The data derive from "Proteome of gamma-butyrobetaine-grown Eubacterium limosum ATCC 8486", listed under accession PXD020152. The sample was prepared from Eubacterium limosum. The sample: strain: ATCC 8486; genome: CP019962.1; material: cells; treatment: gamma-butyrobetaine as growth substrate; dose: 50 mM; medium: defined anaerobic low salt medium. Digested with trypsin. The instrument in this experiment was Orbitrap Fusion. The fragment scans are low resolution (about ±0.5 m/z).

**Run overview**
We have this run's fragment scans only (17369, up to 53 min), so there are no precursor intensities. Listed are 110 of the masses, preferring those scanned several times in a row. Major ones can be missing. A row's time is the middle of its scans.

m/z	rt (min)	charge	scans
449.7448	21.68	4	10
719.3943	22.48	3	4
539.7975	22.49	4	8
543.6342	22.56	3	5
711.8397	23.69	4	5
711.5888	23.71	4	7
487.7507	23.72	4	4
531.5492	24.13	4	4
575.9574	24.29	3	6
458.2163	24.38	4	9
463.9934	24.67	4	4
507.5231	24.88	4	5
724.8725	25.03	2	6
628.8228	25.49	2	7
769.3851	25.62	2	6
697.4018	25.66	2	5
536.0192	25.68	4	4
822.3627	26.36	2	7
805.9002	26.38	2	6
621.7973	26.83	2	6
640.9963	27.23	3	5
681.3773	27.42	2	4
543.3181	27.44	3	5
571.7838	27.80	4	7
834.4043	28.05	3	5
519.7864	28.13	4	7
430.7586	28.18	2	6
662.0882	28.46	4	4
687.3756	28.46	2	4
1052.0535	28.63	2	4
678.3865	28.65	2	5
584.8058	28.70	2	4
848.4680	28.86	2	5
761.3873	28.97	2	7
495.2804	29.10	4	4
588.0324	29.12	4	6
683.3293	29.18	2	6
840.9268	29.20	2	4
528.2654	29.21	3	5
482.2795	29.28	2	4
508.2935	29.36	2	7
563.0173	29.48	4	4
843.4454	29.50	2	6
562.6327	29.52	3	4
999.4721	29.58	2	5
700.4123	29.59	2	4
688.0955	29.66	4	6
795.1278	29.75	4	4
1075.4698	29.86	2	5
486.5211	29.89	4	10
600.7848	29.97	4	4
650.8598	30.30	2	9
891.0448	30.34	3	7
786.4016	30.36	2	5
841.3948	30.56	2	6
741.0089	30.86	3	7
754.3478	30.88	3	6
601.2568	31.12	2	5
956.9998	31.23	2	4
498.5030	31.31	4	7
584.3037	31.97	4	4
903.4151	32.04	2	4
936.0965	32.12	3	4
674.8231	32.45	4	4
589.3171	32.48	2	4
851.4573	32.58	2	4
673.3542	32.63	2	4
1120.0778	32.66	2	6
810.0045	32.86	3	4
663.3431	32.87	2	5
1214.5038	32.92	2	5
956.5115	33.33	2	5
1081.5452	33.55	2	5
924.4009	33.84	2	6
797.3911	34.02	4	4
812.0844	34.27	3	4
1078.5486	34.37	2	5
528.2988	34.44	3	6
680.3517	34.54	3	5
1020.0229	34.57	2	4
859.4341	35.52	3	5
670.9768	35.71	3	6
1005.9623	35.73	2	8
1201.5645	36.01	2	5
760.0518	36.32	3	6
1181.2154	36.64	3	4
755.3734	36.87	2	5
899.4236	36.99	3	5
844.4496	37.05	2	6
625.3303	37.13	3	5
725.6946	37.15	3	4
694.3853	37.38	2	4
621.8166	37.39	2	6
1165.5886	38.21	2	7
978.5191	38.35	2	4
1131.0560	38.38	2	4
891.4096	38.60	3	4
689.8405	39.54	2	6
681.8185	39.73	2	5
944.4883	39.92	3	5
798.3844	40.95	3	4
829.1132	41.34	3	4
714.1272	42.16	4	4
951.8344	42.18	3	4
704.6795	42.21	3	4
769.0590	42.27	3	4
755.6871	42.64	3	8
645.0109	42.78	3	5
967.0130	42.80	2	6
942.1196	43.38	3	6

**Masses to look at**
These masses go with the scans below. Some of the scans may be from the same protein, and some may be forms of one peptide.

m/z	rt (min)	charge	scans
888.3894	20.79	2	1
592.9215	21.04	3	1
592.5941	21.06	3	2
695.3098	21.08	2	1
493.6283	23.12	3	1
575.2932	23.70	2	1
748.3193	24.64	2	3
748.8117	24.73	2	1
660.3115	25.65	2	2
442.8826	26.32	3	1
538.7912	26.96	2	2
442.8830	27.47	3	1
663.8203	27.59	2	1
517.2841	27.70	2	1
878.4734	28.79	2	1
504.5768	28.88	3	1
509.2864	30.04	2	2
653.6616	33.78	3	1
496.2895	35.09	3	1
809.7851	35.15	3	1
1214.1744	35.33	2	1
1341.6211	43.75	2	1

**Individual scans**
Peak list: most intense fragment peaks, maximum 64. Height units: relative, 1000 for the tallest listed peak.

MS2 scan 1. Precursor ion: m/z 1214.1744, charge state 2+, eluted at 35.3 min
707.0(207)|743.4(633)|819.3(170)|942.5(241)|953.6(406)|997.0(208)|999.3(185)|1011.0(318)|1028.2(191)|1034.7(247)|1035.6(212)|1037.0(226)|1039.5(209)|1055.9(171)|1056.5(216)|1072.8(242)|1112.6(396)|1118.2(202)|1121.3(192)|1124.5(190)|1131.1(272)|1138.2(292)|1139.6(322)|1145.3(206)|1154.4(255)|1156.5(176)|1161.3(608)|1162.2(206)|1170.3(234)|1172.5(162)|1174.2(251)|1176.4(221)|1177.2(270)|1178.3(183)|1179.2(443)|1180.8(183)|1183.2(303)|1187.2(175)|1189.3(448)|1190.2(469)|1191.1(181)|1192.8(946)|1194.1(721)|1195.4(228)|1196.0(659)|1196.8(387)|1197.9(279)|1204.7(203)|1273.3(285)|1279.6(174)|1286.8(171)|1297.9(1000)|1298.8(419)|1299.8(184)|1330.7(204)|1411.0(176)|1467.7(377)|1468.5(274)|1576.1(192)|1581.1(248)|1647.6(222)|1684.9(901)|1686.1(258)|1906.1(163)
Peptide call: GYLTSPEVLGIPLKTDPLVTEGK (confidence 90%)
Fragment matches: 1297.9 y12 | 1684.9 b16 | 743.4 y7 | 1298.8 y12 iso1 | 953.6 y18^2 | 1112.6 b11-18 or b21^2 | 1467.7 y14 | 1468.5 y14 iso1 | 1581.1 y15 | 942.5 b9-18 or y9-17 | 997.0 y19^2 | 1411.0 y13 | 1279.6 y12-18 | 819.3 a8 | 1906.1 y18

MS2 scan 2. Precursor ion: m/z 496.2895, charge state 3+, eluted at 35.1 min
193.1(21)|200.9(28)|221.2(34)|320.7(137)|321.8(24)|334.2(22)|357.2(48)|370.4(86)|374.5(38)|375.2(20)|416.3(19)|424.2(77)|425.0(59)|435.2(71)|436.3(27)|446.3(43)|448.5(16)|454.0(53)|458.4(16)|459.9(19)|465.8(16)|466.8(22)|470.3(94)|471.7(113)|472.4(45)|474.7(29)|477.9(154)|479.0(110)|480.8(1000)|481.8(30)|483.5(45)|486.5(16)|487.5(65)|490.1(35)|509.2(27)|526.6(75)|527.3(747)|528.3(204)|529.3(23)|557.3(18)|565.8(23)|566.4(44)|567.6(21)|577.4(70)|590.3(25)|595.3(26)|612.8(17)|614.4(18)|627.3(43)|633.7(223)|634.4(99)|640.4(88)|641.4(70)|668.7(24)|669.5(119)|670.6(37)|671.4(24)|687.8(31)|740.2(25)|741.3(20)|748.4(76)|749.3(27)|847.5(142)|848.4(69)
Against scan 1, this peptide measures about 940.49 Da lighter. Moved by the same mass, divided by the ion's charge: scan 1's y12 to 357.2 (y3 here), y13 to 470.3 (y4 here), y14 to 527.3 (y5 here), y15 to 640.4 (y6 here), y18^2 to 483.5 (y9^2 here).
Peptide call: GYLTSPEVLGIPLK (confidence 99%)
Fragment matches: 480.8 b9^2 | 527.3 y5 | 633.7 y12^2 | 528.3 y5 iso1 | 847.5 b8 | 320.7 y6^2 | 471.7 b9-18^2 | 470.3 y4 | 640.4 y6 | 370.4 y7^2 | 748.4 b7 | 435.2 b4 | 577.4 y11^2 | 848.4 b8 iso1 | 357.2 y3 | 483.5 y9^2 | 221.2 b2 | 749.3 b7 iso1 | 436.3 b4 iso1 | 565.8 b11^2 | 334.2 b3 | 193.1 a2

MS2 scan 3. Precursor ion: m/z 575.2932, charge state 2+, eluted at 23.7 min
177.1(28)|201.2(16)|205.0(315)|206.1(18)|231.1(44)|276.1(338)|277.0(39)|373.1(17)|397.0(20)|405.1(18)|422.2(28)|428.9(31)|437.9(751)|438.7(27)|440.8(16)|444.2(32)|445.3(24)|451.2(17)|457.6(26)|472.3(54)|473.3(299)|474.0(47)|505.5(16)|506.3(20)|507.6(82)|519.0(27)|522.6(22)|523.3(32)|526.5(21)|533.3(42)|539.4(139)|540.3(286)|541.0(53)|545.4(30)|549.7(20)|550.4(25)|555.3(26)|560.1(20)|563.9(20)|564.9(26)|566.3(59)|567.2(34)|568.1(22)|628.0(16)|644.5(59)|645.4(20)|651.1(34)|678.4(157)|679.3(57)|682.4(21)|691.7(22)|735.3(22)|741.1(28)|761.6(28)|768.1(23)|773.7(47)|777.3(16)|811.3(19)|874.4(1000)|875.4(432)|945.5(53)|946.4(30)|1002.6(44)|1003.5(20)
Peptide call: FGAPVTATEEK (confidence 99%)
Fragment matches: 874.4 y8 | 437.9 y8^2 | 875.4 y8 iso1 | 276.1 y2 or b3 | 205.0 b2 | 473.3 y9^2 | 678.4 y6 | 566.3 precursor-18^2 | 679.3 y6 iso1 | 472.3 b5 | 945.5 y9 | 1002.6 y10 | 946.4 y9 iso1 | 177.1 a2 | 555.3 b6-18 | 506.3 y4

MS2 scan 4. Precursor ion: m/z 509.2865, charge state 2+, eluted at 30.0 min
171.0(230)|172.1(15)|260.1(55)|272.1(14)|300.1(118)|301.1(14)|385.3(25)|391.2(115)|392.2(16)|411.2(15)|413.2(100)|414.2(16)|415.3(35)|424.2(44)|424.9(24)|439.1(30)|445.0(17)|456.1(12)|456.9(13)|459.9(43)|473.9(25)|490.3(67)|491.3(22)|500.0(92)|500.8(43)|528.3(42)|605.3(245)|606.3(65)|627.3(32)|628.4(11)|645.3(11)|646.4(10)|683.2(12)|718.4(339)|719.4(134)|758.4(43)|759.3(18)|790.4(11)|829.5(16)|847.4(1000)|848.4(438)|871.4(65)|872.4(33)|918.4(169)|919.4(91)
Peptide call: VAELDVMLK (confidence 99%)
Fragment matches: 847.4 y7 | 848.4 y7 iso1 | 718.4 y6 | 605.3 y5 | 171.0 b2 | 918.4 y8 | 719.4 y6 iso1 | 300.1 b3 | 391.2 y3 | 413.2 b4 | 500.0 precursor-18^2 | 919.4 y8 iso1 | 490.3 y4 | 871.4 b8 | 606.3 y5 iso1 | 260.1 y2 | 424.2 y7^2 | 758.4 b7 | 459.9 y8^2 | 528.3 b5 | 415.3 y7-18^2 | 872.4 b8 iso1 | 627.3 b6 | 385.3 a4 | 491.3 y4 iso1 | 759.3 b7 iso1 | 392.2 y3 iso1 | 414.2 b4 iso1 | 628.4 b6 iso1

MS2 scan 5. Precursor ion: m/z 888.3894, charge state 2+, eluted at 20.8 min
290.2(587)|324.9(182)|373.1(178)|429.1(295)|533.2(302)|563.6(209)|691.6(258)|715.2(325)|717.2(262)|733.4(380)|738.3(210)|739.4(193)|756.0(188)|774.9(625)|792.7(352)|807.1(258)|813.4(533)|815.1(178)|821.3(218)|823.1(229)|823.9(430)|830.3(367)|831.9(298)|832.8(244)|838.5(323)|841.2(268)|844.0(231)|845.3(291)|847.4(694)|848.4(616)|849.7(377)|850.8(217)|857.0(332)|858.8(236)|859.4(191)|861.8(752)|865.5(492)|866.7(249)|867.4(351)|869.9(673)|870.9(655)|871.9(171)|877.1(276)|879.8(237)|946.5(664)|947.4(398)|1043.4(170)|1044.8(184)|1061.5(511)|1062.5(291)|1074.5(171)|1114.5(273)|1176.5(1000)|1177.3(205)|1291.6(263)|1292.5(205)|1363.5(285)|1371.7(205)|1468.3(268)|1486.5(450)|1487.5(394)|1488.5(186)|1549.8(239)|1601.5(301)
Peptide call: LNADADDDVNAEKDDR (confidence 99%)
Fragment matches: 1176.5 y10 | 847.4 y7 | 946.5 y8 | 774.9 y14^2 | 290.2 y2 | 1061.5 y9 | 1486.5 b14 | 947.4 y8 iso1 | 1487.5 b14 iso1 | 733.4 y6 | 830.3 b8 | 715.2 b7 | 533.2 y4 | 831.9 y15^2 | 1062.5 y9 iso1 | 1114.5 b11 | 1291.6 y11 | 1371.7 b13 | 1177.3 y10 iso1 | 1292.5 y11 iso1 | 1043.4 b10

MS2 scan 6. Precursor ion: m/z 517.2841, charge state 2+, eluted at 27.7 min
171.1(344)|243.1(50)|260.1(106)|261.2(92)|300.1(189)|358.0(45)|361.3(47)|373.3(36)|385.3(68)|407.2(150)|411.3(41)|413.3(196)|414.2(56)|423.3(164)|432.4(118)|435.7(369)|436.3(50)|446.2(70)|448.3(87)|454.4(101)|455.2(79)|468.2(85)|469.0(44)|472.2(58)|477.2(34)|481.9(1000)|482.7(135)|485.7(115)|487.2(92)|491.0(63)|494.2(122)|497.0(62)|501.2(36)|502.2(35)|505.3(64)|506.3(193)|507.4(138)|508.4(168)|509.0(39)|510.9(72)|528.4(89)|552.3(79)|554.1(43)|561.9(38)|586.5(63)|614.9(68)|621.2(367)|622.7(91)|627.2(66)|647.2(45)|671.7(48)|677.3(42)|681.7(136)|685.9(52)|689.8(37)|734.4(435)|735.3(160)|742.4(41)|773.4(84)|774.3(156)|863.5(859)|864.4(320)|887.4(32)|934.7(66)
Against scan 4, this peptide measures about 16.00 Da heavier. Recurring here: scan 4's b2, b3, b4, b5, b6 and y2. Moved by the same mass: that scan's b7 to 774.3, b8 to 887.4, y3 to 407.2, y4 to 506.3, y5 to 621.2.
Peptide call: VAELDVM[+15.9949]LK (confidence 99%)
Fragment matches: 863.5 y7 | 734.4 y6 | 621.2 y5 | 171.1 b2 | 864.4 y7 iso1 | 413.3 b4 | 506.3 y4 | 300.1 b3 | 508.4 precursor-18^2 | 423.3 y7-18^2 | 735.3 y6 iso1 | 774.3 b7 | 407.2 y3 | 432.4 y7^2 | 260.1 y2 | 528.4 b5 | 627.2 b6 | 414.2 b4 iso1 | 243.1 y2-17 | 887.4 b8

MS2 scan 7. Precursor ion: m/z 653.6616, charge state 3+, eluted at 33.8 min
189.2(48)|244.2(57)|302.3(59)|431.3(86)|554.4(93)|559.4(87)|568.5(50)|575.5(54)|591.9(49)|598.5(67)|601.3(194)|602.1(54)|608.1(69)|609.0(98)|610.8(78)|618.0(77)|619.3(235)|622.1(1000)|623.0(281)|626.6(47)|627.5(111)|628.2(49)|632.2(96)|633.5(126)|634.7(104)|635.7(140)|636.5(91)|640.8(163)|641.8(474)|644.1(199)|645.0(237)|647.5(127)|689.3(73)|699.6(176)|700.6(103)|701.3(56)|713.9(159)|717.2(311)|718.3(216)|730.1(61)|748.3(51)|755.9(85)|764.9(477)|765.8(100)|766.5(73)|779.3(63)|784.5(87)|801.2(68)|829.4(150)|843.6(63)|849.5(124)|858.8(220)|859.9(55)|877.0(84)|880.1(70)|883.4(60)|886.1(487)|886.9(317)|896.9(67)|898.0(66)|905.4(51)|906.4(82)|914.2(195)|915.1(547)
Peptide call: GWSTEGVPTEEKVQELGL (confidence 99%)
Fragment matches: 622.1 y11^2 | 915.1 b9 or y8 | 886.1 b16^2 | 764.9 b14^2 | 717.2 b7 | 858.8 y16^2 | 914.2 b17^2 | 699.6 y13^2 | 829.4 b15^2 | 647.5 precursor-18^3 | 618.0 b6

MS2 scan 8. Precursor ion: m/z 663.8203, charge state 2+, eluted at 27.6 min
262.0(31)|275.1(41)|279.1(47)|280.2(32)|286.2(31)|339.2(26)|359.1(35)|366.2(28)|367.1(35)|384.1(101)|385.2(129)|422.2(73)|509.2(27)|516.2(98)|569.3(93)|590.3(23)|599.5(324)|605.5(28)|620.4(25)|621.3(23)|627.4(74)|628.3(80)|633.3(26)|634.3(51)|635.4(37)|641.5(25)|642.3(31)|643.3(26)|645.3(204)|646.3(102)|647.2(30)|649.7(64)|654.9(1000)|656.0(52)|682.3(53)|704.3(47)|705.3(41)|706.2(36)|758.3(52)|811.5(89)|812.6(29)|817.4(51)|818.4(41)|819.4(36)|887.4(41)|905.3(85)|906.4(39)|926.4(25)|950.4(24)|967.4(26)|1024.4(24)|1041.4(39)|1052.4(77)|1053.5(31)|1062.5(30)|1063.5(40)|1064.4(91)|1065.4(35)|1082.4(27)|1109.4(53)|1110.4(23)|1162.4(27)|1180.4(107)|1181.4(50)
Peptide call: ERDDEIFFGAK (confidence 99%)
Fragment matches: 654.9 precursor-18^2 | 599.5 y10^2 | 645.3 b5 | 1180.4 b10 | 646.3 b5 iso1 | 384.1 b3-17 | 516.2 b4 | 569.3 y5 | 811.5 y7 | 905.3 b7 | 1052.4 b8 | 422.2 y4 | 1109.4 b9 | 682.3 y6 | 758.3 b6 | 1181.4 b10 iso1 | 887.4 b7-18 | 275.1 y3 | 1041.4 y9 | 906.4 b7 iso1 | 286.2 b2 | 1053.5 b8 iso1 | 812.6 y7 iso1 | 1162.4 b10-18 | 926.4 y8 | 1110.4 b9 iso1

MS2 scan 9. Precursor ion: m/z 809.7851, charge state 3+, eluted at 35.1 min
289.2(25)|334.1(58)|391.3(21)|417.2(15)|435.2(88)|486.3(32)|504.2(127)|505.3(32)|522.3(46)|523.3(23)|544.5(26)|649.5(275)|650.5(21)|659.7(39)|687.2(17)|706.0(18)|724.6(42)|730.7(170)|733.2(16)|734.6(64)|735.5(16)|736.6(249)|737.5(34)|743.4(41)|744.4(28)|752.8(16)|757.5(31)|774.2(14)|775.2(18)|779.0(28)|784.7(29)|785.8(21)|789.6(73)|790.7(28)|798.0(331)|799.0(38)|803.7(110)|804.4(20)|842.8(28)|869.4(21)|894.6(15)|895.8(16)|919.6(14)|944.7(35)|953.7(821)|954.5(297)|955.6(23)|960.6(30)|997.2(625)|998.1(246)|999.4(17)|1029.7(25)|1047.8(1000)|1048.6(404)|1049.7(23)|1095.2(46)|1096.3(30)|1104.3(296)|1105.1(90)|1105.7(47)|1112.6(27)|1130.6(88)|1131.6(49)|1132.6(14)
Same neutral mass as scan 1, in a different charge state and at about the same time. Recurring here: scan 1's y7, y18^2 and y19^2.
Peptide call: GYLTSPEVLGIPLKTDPLVTEGK (confidence 99%)
Fragment matches: 1047.8 y20^2 | 953.7 y18^2 | 997.2 y19^2 | 1104.3 y21^2 | 649.5 y12^2 | 736.6 y21^3 | 730.7 y21-18^3 or y21-17^3 | 504.2 b5-18 | 803.7 precursor-18^3 | 435.2 b4 | 1130.6 b11 | 334.1 b3 | 1131.6 b11 iso1 | 522.3 b5 | 743.4 y7 | 505.3 b5-18 iso1 | 960.6 b9 | 842.8 b16^2

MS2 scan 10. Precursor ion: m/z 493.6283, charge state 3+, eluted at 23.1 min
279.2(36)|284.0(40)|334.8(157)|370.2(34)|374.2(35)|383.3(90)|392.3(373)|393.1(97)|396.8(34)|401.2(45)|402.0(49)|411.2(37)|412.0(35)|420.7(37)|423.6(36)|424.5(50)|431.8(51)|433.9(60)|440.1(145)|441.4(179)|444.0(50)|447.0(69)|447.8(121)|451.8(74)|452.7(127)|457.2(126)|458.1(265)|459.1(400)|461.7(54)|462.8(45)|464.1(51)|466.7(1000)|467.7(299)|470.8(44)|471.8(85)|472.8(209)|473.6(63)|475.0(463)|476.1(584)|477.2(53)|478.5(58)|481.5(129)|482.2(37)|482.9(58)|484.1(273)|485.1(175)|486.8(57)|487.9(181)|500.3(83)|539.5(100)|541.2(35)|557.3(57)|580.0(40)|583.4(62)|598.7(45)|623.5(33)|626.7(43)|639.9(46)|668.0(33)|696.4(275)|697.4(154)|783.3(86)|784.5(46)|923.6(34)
Peptide call: LLREALPEGPAKGK (confidence 99%)
Fragment matches: 392.3 y8^2 | 696.4 b6 | 484.1 y10^2 | 487.9 precursor-18^3 | 334.8 y7-18^2 | 697.4 b6 iso1 | 481.5 b9-18^2 | 452.7 b8-18^2 | 383.3 b3 or y8-18^2 | 783.3 y8 | 500.3 y5 | 583.4 b5 | 557.3 y6 | 461.7 b8^2

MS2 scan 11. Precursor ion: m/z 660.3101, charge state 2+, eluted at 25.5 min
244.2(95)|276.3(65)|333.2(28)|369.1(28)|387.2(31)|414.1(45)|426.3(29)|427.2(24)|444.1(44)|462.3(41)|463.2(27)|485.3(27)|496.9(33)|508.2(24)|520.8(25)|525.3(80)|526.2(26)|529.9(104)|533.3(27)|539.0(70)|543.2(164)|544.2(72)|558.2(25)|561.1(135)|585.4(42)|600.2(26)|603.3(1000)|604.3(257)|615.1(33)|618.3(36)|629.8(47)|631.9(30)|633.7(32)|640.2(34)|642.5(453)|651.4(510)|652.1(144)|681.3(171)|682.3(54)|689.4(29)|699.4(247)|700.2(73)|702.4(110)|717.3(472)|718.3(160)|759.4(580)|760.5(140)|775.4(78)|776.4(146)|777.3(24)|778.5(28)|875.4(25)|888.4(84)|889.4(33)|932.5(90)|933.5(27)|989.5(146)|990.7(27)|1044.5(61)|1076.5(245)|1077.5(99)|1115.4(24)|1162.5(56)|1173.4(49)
Peptide call: GWSTEGVPTEEK (confidence 99%)
Fragment matches: 603.3 y5 | 759.4 y7 | 651.4 precursor-18^2 | 717.3 b7 | 604.3 y5 iso1 | 699.4 b7-18 | 1076.5 y10 | 543.2 b5-18 | 718.3 b7 iso1 | 989.5 y9 | 652.1 precursor-17^2 | 760.5 y7 iso1 | 561.1 b5 | 702.4 y6 | 529.9 y10-18^2 | 1077.5 y10 iso1 | 244.2 b2 | 888.4 y8 | 544.2 b5-18 iso1 | 276.3 y2 | 1044.5 b10 | 1173.4 b11 | 414.1 b4-18 | 585.4 y5-18 | 618.3 b6 | 889.4 y8 iso1 | 387.2 y3-18 | 631.9 y11^2 | 990.7 y9 iso1 | 533.3 a5 | 600.2 b6-18

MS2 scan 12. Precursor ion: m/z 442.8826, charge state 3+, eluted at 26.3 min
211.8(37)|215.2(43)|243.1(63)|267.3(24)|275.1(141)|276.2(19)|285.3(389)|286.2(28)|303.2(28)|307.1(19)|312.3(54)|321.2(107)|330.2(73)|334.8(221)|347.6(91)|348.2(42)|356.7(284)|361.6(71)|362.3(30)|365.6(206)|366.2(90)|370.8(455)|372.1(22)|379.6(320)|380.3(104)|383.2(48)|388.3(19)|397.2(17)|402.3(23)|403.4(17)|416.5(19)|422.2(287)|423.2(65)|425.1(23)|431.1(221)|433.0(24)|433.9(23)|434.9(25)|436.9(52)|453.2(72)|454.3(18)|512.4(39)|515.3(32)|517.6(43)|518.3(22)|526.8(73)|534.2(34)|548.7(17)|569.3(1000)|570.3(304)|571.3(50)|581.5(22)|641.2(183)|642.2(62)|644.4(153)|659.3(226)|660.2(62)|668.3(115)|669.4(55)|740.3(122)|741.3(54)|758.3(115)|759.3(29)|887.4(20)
Peptide call: EREDEVFFGAK (confidence 99%)
Fragment matches: 569.3 y5 | 370.8 b6-18^2 | 285.3 y5^2 | 379.6 b6^2 | 570.3 y5 iso1 | 422.2 y4 | 659.3 b5 | 334.8 y6^2 | 641.2 b5-18 | 275.1 y3 | 740.3 b6-18 | 668.3 y6 | 758.3 b6 | 321.2 b5-18^2 | 330.2 b5^2 | 526.8 b8^2 | 453.2 b7^2 | 423.2 y4 iso1 | 660.2 b5 iso1 | 669.4 y6 iso1 | 759.3 b6 iso1

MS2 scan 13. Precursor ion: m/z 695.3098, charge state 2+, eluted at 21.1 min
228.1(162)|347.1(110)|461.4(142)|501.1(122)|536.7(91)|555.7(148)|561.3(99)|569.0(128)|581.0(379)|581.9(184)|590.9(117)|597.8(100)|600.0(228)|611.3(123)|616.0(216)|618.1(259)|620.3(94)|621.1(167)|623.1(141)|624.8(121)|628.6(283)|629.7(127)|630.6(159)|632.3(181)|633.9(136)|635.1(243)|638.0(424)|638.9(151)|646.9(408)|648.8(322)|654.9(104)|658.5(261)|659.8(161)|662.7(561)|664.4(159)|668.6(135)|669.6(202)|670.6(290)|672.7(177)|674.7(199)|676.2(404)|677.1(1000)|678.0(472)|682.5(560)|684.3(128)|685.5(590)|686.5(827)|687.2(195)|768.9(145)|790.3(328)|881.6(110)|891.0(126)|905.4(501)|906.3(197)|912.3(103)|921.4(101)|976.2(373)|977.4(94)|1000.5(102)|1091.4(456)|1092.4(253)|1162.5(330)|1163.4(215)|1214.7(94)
Relative to scan 5, this peptide measures about 386.16 Da lighter. Shifted by that mass: scan 5's y6 to 347.1 (y3 here), y10 to 790.3 (y7 here), y11 to 905.4 (y8 here).
Peptide call: LNADADDDVNAEK (confidence 99%)
Fragment matches: 686.5 precursor-18^2 | 905.4 y8 | 1091.4 y10 | 976.2 y9 | 1162.5 y11 | 790.3 y7 | 1092.4 y10 iso1 | 1163.4 y11 iso1 | 906.3 y8 iso1 | 228.1 b2 | 347.1 y3 | 912.3 b9-17 | 977.4 y9 iso1

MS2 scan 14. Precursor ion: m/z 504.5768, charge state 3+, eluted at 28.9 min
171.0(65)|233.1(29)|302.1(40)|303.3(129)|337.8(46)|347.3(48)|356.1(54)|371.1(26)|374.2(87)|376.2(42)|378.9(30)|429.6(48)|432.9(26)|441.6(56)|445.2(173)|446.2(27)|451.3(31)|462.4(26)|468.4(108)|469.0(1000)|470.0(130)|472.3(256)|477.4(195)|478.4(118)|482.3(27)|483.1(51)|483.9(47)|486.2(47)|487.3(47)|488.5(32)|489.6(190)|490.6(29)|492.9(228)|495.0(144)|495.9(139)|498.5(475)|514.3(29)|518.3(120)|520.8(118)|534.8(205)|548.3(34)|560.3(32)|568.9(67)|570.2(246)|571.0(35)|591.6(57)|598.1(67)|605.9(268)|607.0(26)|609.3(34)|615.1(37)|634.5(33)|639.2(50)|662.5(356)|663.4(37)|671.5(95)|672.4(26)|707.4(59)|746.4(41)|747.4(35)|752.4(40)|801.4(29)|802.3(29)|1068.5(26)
Peptide call: AVQ[+0.9840]GMALEYATSNR (confidence 90%)
Fragment matches: 498.5 precursor-18^3 | 662.5 y12-18^2 | 477.4 y8^2 or y4 | 518.3 b10^2 | 468.4 y8-18^2 | 671.5 y12^2 | 568.9 b11^2 | 171.0 b2 | 376.2 y3 | 548.3 y5 | 801.4 b8

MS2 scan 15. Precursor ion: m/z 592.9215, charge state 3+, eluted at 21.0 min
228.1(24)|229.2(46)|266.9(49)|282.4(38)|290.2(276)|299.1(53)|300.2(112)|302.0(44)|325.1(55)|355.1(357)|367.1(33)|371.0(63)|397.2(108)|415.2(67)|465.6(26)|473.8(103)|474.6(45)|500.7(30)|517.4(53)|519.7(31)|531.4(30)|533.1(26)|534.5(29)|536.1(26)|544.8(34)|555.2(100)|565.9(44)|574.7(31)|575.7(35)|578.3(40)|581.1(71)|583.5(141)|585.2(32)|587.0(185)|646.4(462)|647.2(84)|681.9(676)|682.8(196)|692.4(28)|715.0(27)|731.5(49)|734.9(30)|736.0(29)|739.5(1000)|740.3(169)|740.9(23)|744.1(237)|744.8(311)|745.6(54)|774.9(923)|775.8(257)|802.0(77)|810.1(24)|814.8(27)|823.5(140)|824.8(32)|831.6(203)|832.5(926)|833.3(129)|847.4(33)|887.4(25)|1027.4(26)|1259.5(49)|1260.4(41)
Against scan 5, this peptide measures about 0.98 Da heavier. The peaks in common include scan 5's y2, y7 and y14^2.
Peptide call: LN[+0.9840]ADADDDVNAEKDDR (confidence 98%)
Fragment matches: 739.5 y13^2 | 832.5 y15^2 | 774.9 y14^2 | 681.9 y12^2 | 646.4 y11^2 | 290.2 y2 | 744.1 b14^2 | 587.0 precursor-18^3 | 823.5 y15-18^2 | 300.2 b3 | 397.2 b4-18 | 473.8 y8^2 | 555.2 y15^3 | 802.0 b15^2 | 415.2 b4 | 229.2 b2 | 847.4 y7 | 531.4 y9^2

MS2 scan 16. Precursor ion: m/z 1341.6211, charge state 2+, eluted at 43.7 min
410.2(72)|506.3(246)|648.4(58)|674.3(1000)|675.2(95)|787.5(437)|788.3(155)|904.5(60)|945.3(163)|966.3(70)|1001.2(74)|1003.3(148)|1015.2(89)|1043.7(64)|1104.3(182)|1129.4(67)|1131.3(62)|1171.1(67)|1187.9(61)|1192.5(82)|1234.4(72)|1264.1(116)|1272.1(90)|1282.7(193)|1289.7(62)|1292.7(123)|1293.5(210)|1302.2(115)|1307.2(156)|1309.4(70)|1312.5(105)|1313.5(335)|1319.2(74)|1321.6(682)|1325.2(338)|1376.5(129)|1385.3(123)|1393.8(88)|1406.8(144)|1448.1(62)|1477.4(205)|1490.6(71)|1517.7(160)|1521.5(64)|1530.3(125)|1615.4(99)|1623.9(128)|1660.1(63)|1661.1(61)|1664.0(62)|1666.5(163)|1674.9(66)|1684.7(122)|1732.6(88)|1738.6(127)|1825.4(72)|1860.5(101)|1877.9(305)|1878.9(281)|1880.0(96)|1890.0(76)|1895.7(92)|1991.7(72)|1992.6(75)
Peptide call: NFLAVFEEELTDEEASALPAPTSDS (confidence 90%)
Fragment matches: 674.3 y7 | 787.5 y8 | 1877.9 b17-18 | 1878.9 b17-18 iso1 | 506.3 y5 | 1293.5 b11 | 945.3 y10 | 1666.5 b14 | 788.3 y8 iso1 | 1895.7 b17 | 1732.6 y17 | 1192.5 b10 | 1992.6 b18-17 iso1 | 1991.7 b18-17 | 1490.6 y15

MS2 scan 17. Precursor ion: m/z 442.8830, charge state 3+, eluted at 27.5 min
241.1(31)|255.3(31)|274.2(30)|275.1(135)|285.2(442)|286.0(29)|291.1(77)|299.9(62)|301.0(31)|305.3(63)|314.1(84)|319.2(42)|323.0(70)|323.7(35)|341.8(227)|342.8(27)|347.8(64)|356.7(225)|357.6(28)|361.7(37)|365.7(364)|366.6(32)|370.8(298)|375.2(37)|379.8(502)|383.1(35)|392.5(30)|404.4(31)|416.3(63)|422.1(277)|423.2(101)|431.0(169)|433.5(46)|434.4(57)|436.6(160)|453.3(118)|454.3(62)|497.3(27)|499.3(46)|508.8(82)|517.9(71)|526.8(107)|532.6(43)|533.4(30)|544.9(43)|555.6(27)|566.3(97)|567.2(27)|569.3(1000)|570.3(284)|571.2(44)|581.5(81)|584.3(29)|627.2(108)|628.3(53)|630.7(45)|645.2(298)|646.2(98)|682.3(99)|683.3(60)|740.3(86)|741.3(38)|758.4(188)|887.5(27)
The same neutral mass as scan 8, in a different charge state and at about the same time. The peaks in common include that scan's b5, b6, y3, y4, y5 and y6.
Peptide call: ERDDEIFFGAK (confidence 99%)
Fragment matches: 569.3 y5 | 379.8 b6^2 | 285.2 y5^2 | 370.8 b6-18^2 | 645.2 b5 | 570.3 y5 iso1 | 422.1 y4 | 341.8 y6^2 | 758.4 b6 | 275.1 y3 | 453.3 b7^2 | 627.2 b5-18 | 526.8 b8^2 | 423.2 y4 iso1 | 682.3 y6 | 646.2 b5 iso1 | 740.3 b6-18 | 314.1 b5-18^2 | 323.0 b5^2 | 628.3 b5-18 iso1 | 741.3 b6-18 iso1 | 383.1 b3-18

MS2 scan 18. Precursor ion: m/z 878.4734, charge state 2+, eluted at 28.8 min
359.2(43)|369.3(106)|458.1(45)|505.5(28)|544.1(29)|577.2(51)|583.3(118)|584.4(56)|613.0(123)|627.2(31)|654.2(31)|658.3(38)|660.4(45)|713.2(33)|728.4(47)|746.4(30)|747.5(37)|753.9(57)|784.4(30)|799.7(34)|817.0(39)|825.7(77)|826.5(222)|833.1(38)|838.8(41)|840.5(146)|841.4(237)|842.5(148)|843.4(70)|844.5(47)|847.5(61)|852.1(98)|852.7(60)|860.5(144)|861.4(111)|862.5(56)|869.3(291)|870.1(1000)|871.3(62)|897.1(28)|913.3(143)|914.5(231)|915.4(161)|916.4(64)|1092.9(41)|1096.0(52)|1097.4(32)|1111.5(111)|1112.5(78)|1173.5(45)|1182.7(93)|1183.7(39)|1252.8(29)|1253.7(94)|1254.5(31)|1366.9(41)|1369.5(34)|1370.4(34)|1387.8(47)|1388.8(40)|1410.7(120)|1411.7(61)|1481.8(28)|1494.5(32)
Peptide call: QFNIAAGVEKDTLPPR (confidence 90%)
Fragment matches: 869.3 precursor-18^2 | 826.5 y7 | 913.3 b9-17 | 583.3 y5 | 1111.5 y10 | 369.3 y3 | 1253.7 y12 | 1182.7 y11 | 1112.5 y10 iso1 | 584.4 y5 iso1 | 1387.8 b13 | 1173.5 b11 | 1366.9 y13 | 1388.8 b13 iso1 | 1183.7 y11 iso1 | 784.4 b8-17

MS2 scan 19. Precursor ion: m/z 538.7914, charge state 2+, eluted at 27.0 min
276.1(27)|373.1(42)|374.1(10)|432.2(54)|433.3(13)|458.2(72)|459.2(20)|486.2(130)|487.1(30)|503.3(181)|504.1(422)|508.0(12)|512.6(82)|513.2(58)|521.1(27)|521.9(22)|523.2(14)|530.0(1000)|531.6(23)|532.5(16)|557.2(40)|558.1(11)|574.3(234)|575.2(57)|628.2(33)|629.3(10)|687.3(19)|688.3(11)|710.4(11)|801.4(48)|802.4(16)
Peptide call: QFNIAAGVEK (confidence 99%)
Fragment matches: 530.0 precursor-18^2 | 574.3 y6 or b5 | 503.3 b4 or y5 | 486.2 b4-17 or y5-17 | 432.2 y4 | 373.1 b3-17 | 628.2 b6-17 | 433.3 y4 iso1 | 629.3 b6-17 iso1 | 374.1 b3-17 iso1

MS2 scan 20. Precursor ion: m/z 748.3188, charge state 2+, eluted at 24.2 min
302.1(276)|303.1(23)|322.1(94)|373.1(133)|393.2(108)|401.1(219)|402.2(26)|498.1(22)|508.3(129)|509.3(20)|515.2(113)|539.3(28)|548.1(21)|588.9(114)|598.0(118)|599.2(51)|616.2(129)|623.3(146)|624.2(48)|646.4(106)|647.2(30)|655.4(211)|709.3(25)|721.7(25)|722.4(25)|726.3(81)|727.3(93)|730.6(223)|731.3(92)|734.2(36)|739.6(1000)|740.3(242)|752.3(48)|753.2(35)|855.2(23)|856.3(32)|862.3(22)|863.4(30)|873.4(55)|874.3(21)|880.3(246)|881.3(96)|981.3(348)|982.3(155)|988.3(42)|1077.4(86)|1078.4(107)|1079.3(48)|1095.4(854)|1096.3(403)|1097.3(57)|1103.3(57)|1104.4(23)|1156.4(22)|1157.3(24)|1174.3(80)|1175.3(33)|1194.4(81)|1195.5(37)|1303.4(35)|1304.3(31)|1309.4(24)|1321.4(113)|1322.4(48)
Peptide call: DADVNTQEDDAFR (confidence 99%)
Fragment matches: 739.6 precursor-18^2 | 1095.4 y9 | 1096.3 y9 iso1 | 981.3 y8 | 302.1 b3 | 880.3 y7 | 401.1 b4 | 655.4 y11^2 | 982.3 y8 iso1 | 623.3 y5 | 373.1 a4 | 508.3 y4 | 616.2 b6 | 598.0 y10^2 | 588.9 y10-18^2 | 1321.4 b12 | 515.2 b5 | 393.2 y3 | 1078.4 y9-17 | 646.4 y11-18^2 | 881.3 y7 iso1 | 322.1 y2 | 727.3 b7-17 | 1077.4 y9-18 | 726.3 b7-18 | 1194.4 y10 | 1174.3 b11 | 1103.3 b10 | 873.4 b8 | 1079.3 y9-17 iso1 | 1322.4 b12 iso1 | 752.3 y6 | 624.2 y5 iso1 | 988.3 b9 | 1195.5 y10 iso1 | 734.2 y6-18 | 1303.4 b12-18 | 1175.3 b11 iso1 | 856.3 b8-17 | 1304.3 b12-18 iso1 | 402.2 b4 iso1 | 1104.4 b10 iso1 | 855.2 b8-18 | 498.1 b5-17 | 1156.4 b11-18 | 862.3 y7-18 | 874.3 b8 iso1 | 509.3 y4 iso1

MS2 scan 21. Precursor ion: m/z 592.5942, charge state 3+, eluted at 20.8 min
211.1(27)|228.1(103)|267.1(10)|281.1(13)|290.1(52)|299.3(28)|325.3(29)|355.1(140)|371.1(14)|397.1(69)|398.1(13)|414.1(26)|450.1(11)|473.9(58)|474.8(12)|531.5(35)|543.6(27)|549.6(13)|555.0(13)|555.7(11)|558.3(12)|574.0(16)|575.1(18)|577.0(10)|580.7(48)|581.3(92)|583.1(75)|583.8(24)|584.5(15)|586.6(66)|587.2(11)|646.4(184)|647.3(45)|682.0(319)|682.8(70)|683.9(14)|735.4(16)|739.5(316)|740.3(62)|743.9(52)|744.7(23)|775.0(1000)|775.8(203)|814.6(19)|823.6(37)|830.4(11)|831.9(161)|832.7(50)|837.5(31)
The same neutral mass as scan 5, at another charge and at about the same time. Shared peaks include scan 5's y2, y14^2 and y15^2.
Peptide call: LNADADDDVNAEKDDR (confidence 99%)
Fragment matches: 775.0 y14^2 | 682.0 y12^2 | 739.5 y13^2 | 646.4 y11^2 | 831.9 y15^2 | 228.1 b2 | 397.1 b4-17 | 473.9 y8^2 | 743.9 b14^2 | 290.1 y2 | 531.5 y9^2 | 299.3 b3 | 211.1 b2-17 | 414.1 b4 | 398.1 b4-17 iso1

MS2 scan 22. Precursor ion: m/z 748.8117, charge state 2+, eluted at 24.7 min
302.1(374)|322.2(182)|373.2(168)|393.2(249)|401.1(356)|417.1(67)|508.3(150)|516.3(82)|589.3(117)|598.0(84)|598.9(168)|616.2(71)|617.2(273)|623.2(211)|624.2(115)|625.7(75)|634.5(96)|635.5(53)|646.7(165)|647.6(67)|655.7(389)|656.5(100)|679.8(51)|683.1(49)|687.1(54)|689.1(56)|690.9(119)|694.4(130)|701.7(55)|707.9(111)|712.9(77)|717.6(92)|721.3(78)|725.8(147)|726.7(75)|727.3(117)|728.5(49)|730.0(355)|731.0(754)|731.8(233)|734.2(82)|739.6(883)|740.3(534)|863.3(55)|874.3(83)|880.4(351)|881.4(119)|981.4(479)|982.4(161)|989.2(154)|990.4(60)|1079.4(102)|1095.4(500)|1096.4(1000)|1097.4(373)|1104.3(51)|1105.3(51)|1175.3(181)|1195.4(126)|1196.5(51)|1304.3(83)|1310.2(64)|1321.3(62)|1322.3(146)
Against scan 20, the neutral mass is about 0.99 Da heavier. The peaks in common include scan 20's b4, y2, y3, y4, y5, y7, y8 and y11^2.
Peptide call: DADVN[+0.9840]TQEDDAFR (confidence 98%)
Fragment matches: 1096.4 y9 | 739.6 precursor-18^2 | 981.4 y8 | 655.7 y11^2 | 302.1 b3 | 1097.4 y9 iso1 | 401.1 b4 | 880.4 y7 | 617.2 b6 | 393.2 y3 | 623.2 y5 | 322.2 y2 | 1175.3 b11 | 373.2 a4 | 982.4 y8 iso1 | 508.3 y4 | 1195.4 y10 | 881.4 y7 iso1 | 589.3 a6 or y10-18^2 | 727.3 b7-18 | 624.2 y5 iso1 | 1079.4 y9-17 | 874.3 b8 | 734.2 y6-18 | 516.3 b5 | 863.3 y7-17 | 1196.5 y10 iso1 | 1104.3 b10 | 728.5 b7-18 iso1

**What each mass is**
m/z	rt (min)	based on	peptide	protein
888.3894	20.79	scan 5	LNADADDDVNAEKDDR	Uncharacterized protein (A0AAC9W3M5)
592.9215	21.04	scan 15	LN[+0.9840]ADADDDVNAEKDDR	Uncharacterized protein (A0AAC9W3M5)
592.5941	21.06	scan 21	LNADADDDVNAEKDDR	Uncharacterized protein (A0AAC9W3M5)
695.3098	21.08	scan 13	LNADADDDVNAEK	Uncharacterized protein (A0AAC9W3M5)
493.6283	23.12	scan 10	LLREALPEGPAKGK	Aldehyde ferredoxin oxidoreductase (A0AAC9W3R8)
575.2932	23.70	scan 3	FGAPVTATEEK	Uncharacterized protein (A0AAC9W3M5)
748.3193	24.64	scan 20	DADVNTQEDDAFR	Uncharacterized protein (A0AAC9W3M5)
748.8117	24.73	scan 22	DADVN[+0.9840]TQEDDAFR	Uncharacterized protein (A0AAC9W3M5)
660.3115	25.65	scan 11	GWSTEGVPTEEK	Aldehyde ferredoxin oxidoreductase (A0AAC9W3R8)
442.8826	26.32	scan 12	EREDEVFFGAK	Uncharacterized protein (A0AAC9W3M5)
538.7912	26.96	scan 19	QFNIAAGVEK	Aldehyde ferredoxin oxidoreductase (A0AAC9W3R8)
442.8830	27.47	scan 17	ERDDEIFFGAK	Uncharacterized protein (A0AAC9W3M5)
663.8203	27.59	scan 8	ERDDEIFFGAK	Uncharacterized protein (A0AAC9W3M5)
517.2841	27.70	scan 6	VAELDVM[+15.9949]LK	Aldehyde ferredoxin oxidoreductase (A0AAC9W3R8)
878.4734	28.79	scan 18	QFNIAAGVEKDTLPPR	Aldehyde ferredoxin oxidoreductase (A0AAC9W3R8)
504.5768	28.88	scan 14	AVQ[+0.9840]GMALEYATSNR	Aldehyde ferredoxin oxidoreductase (A0AAC9W3R8)
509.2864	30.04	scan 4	VAELDVMLK	Aldehyde ferredoxin oxidoreductase (A0AAC9W3R8)
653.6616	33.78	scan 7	GWSTEGVPTEEKVQELGL	Aldehyde ferredoxin oxidoreductase (A0AAC9W3R8)
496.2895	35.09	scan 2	GYLTSPEVLGIPLK	Aldehyde ferredoxin oxidoreductase (A0AAC9W3R8)
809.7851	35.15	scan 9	GYLTSPEVLGIPLKTDPLVTEGK	Aldehyde ferredoxin oxidoreductase (A0AAC9W3R8)
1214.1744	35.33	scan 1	GYLTSPEVLGIPLKTDPLVTEGK	Aldehyde ferredoxin oxidoreductase (A0AAC9W3R8)
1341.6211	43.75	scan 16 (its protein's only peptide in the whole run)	NFLAVFEEELTDEEASALPAPTSDS	Phage tail protein (A0AAC9W2D3) (rests on one peptide)

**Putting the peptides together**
- Scans 1, 2, 4, 6, 7, 9, 10, 11, 14, 18 and 19: 9 peptides of Aldehyde ferredoxin oxidoreductase (B2M23_16025, A0AAC9W3R8). These scans cover residues 432-445, 452-474, 536-574 and 581-598 of its 598 residues.
- Scans 3, 5, 8, 12, 13, 15, 17, 20, 21 and 22: 6 peptides of Uncharacterized protein (B2M23_15380, A0AAC9W3M5). These scans cover residues 14-24, 31-54 and 68-94 of its 103 residues.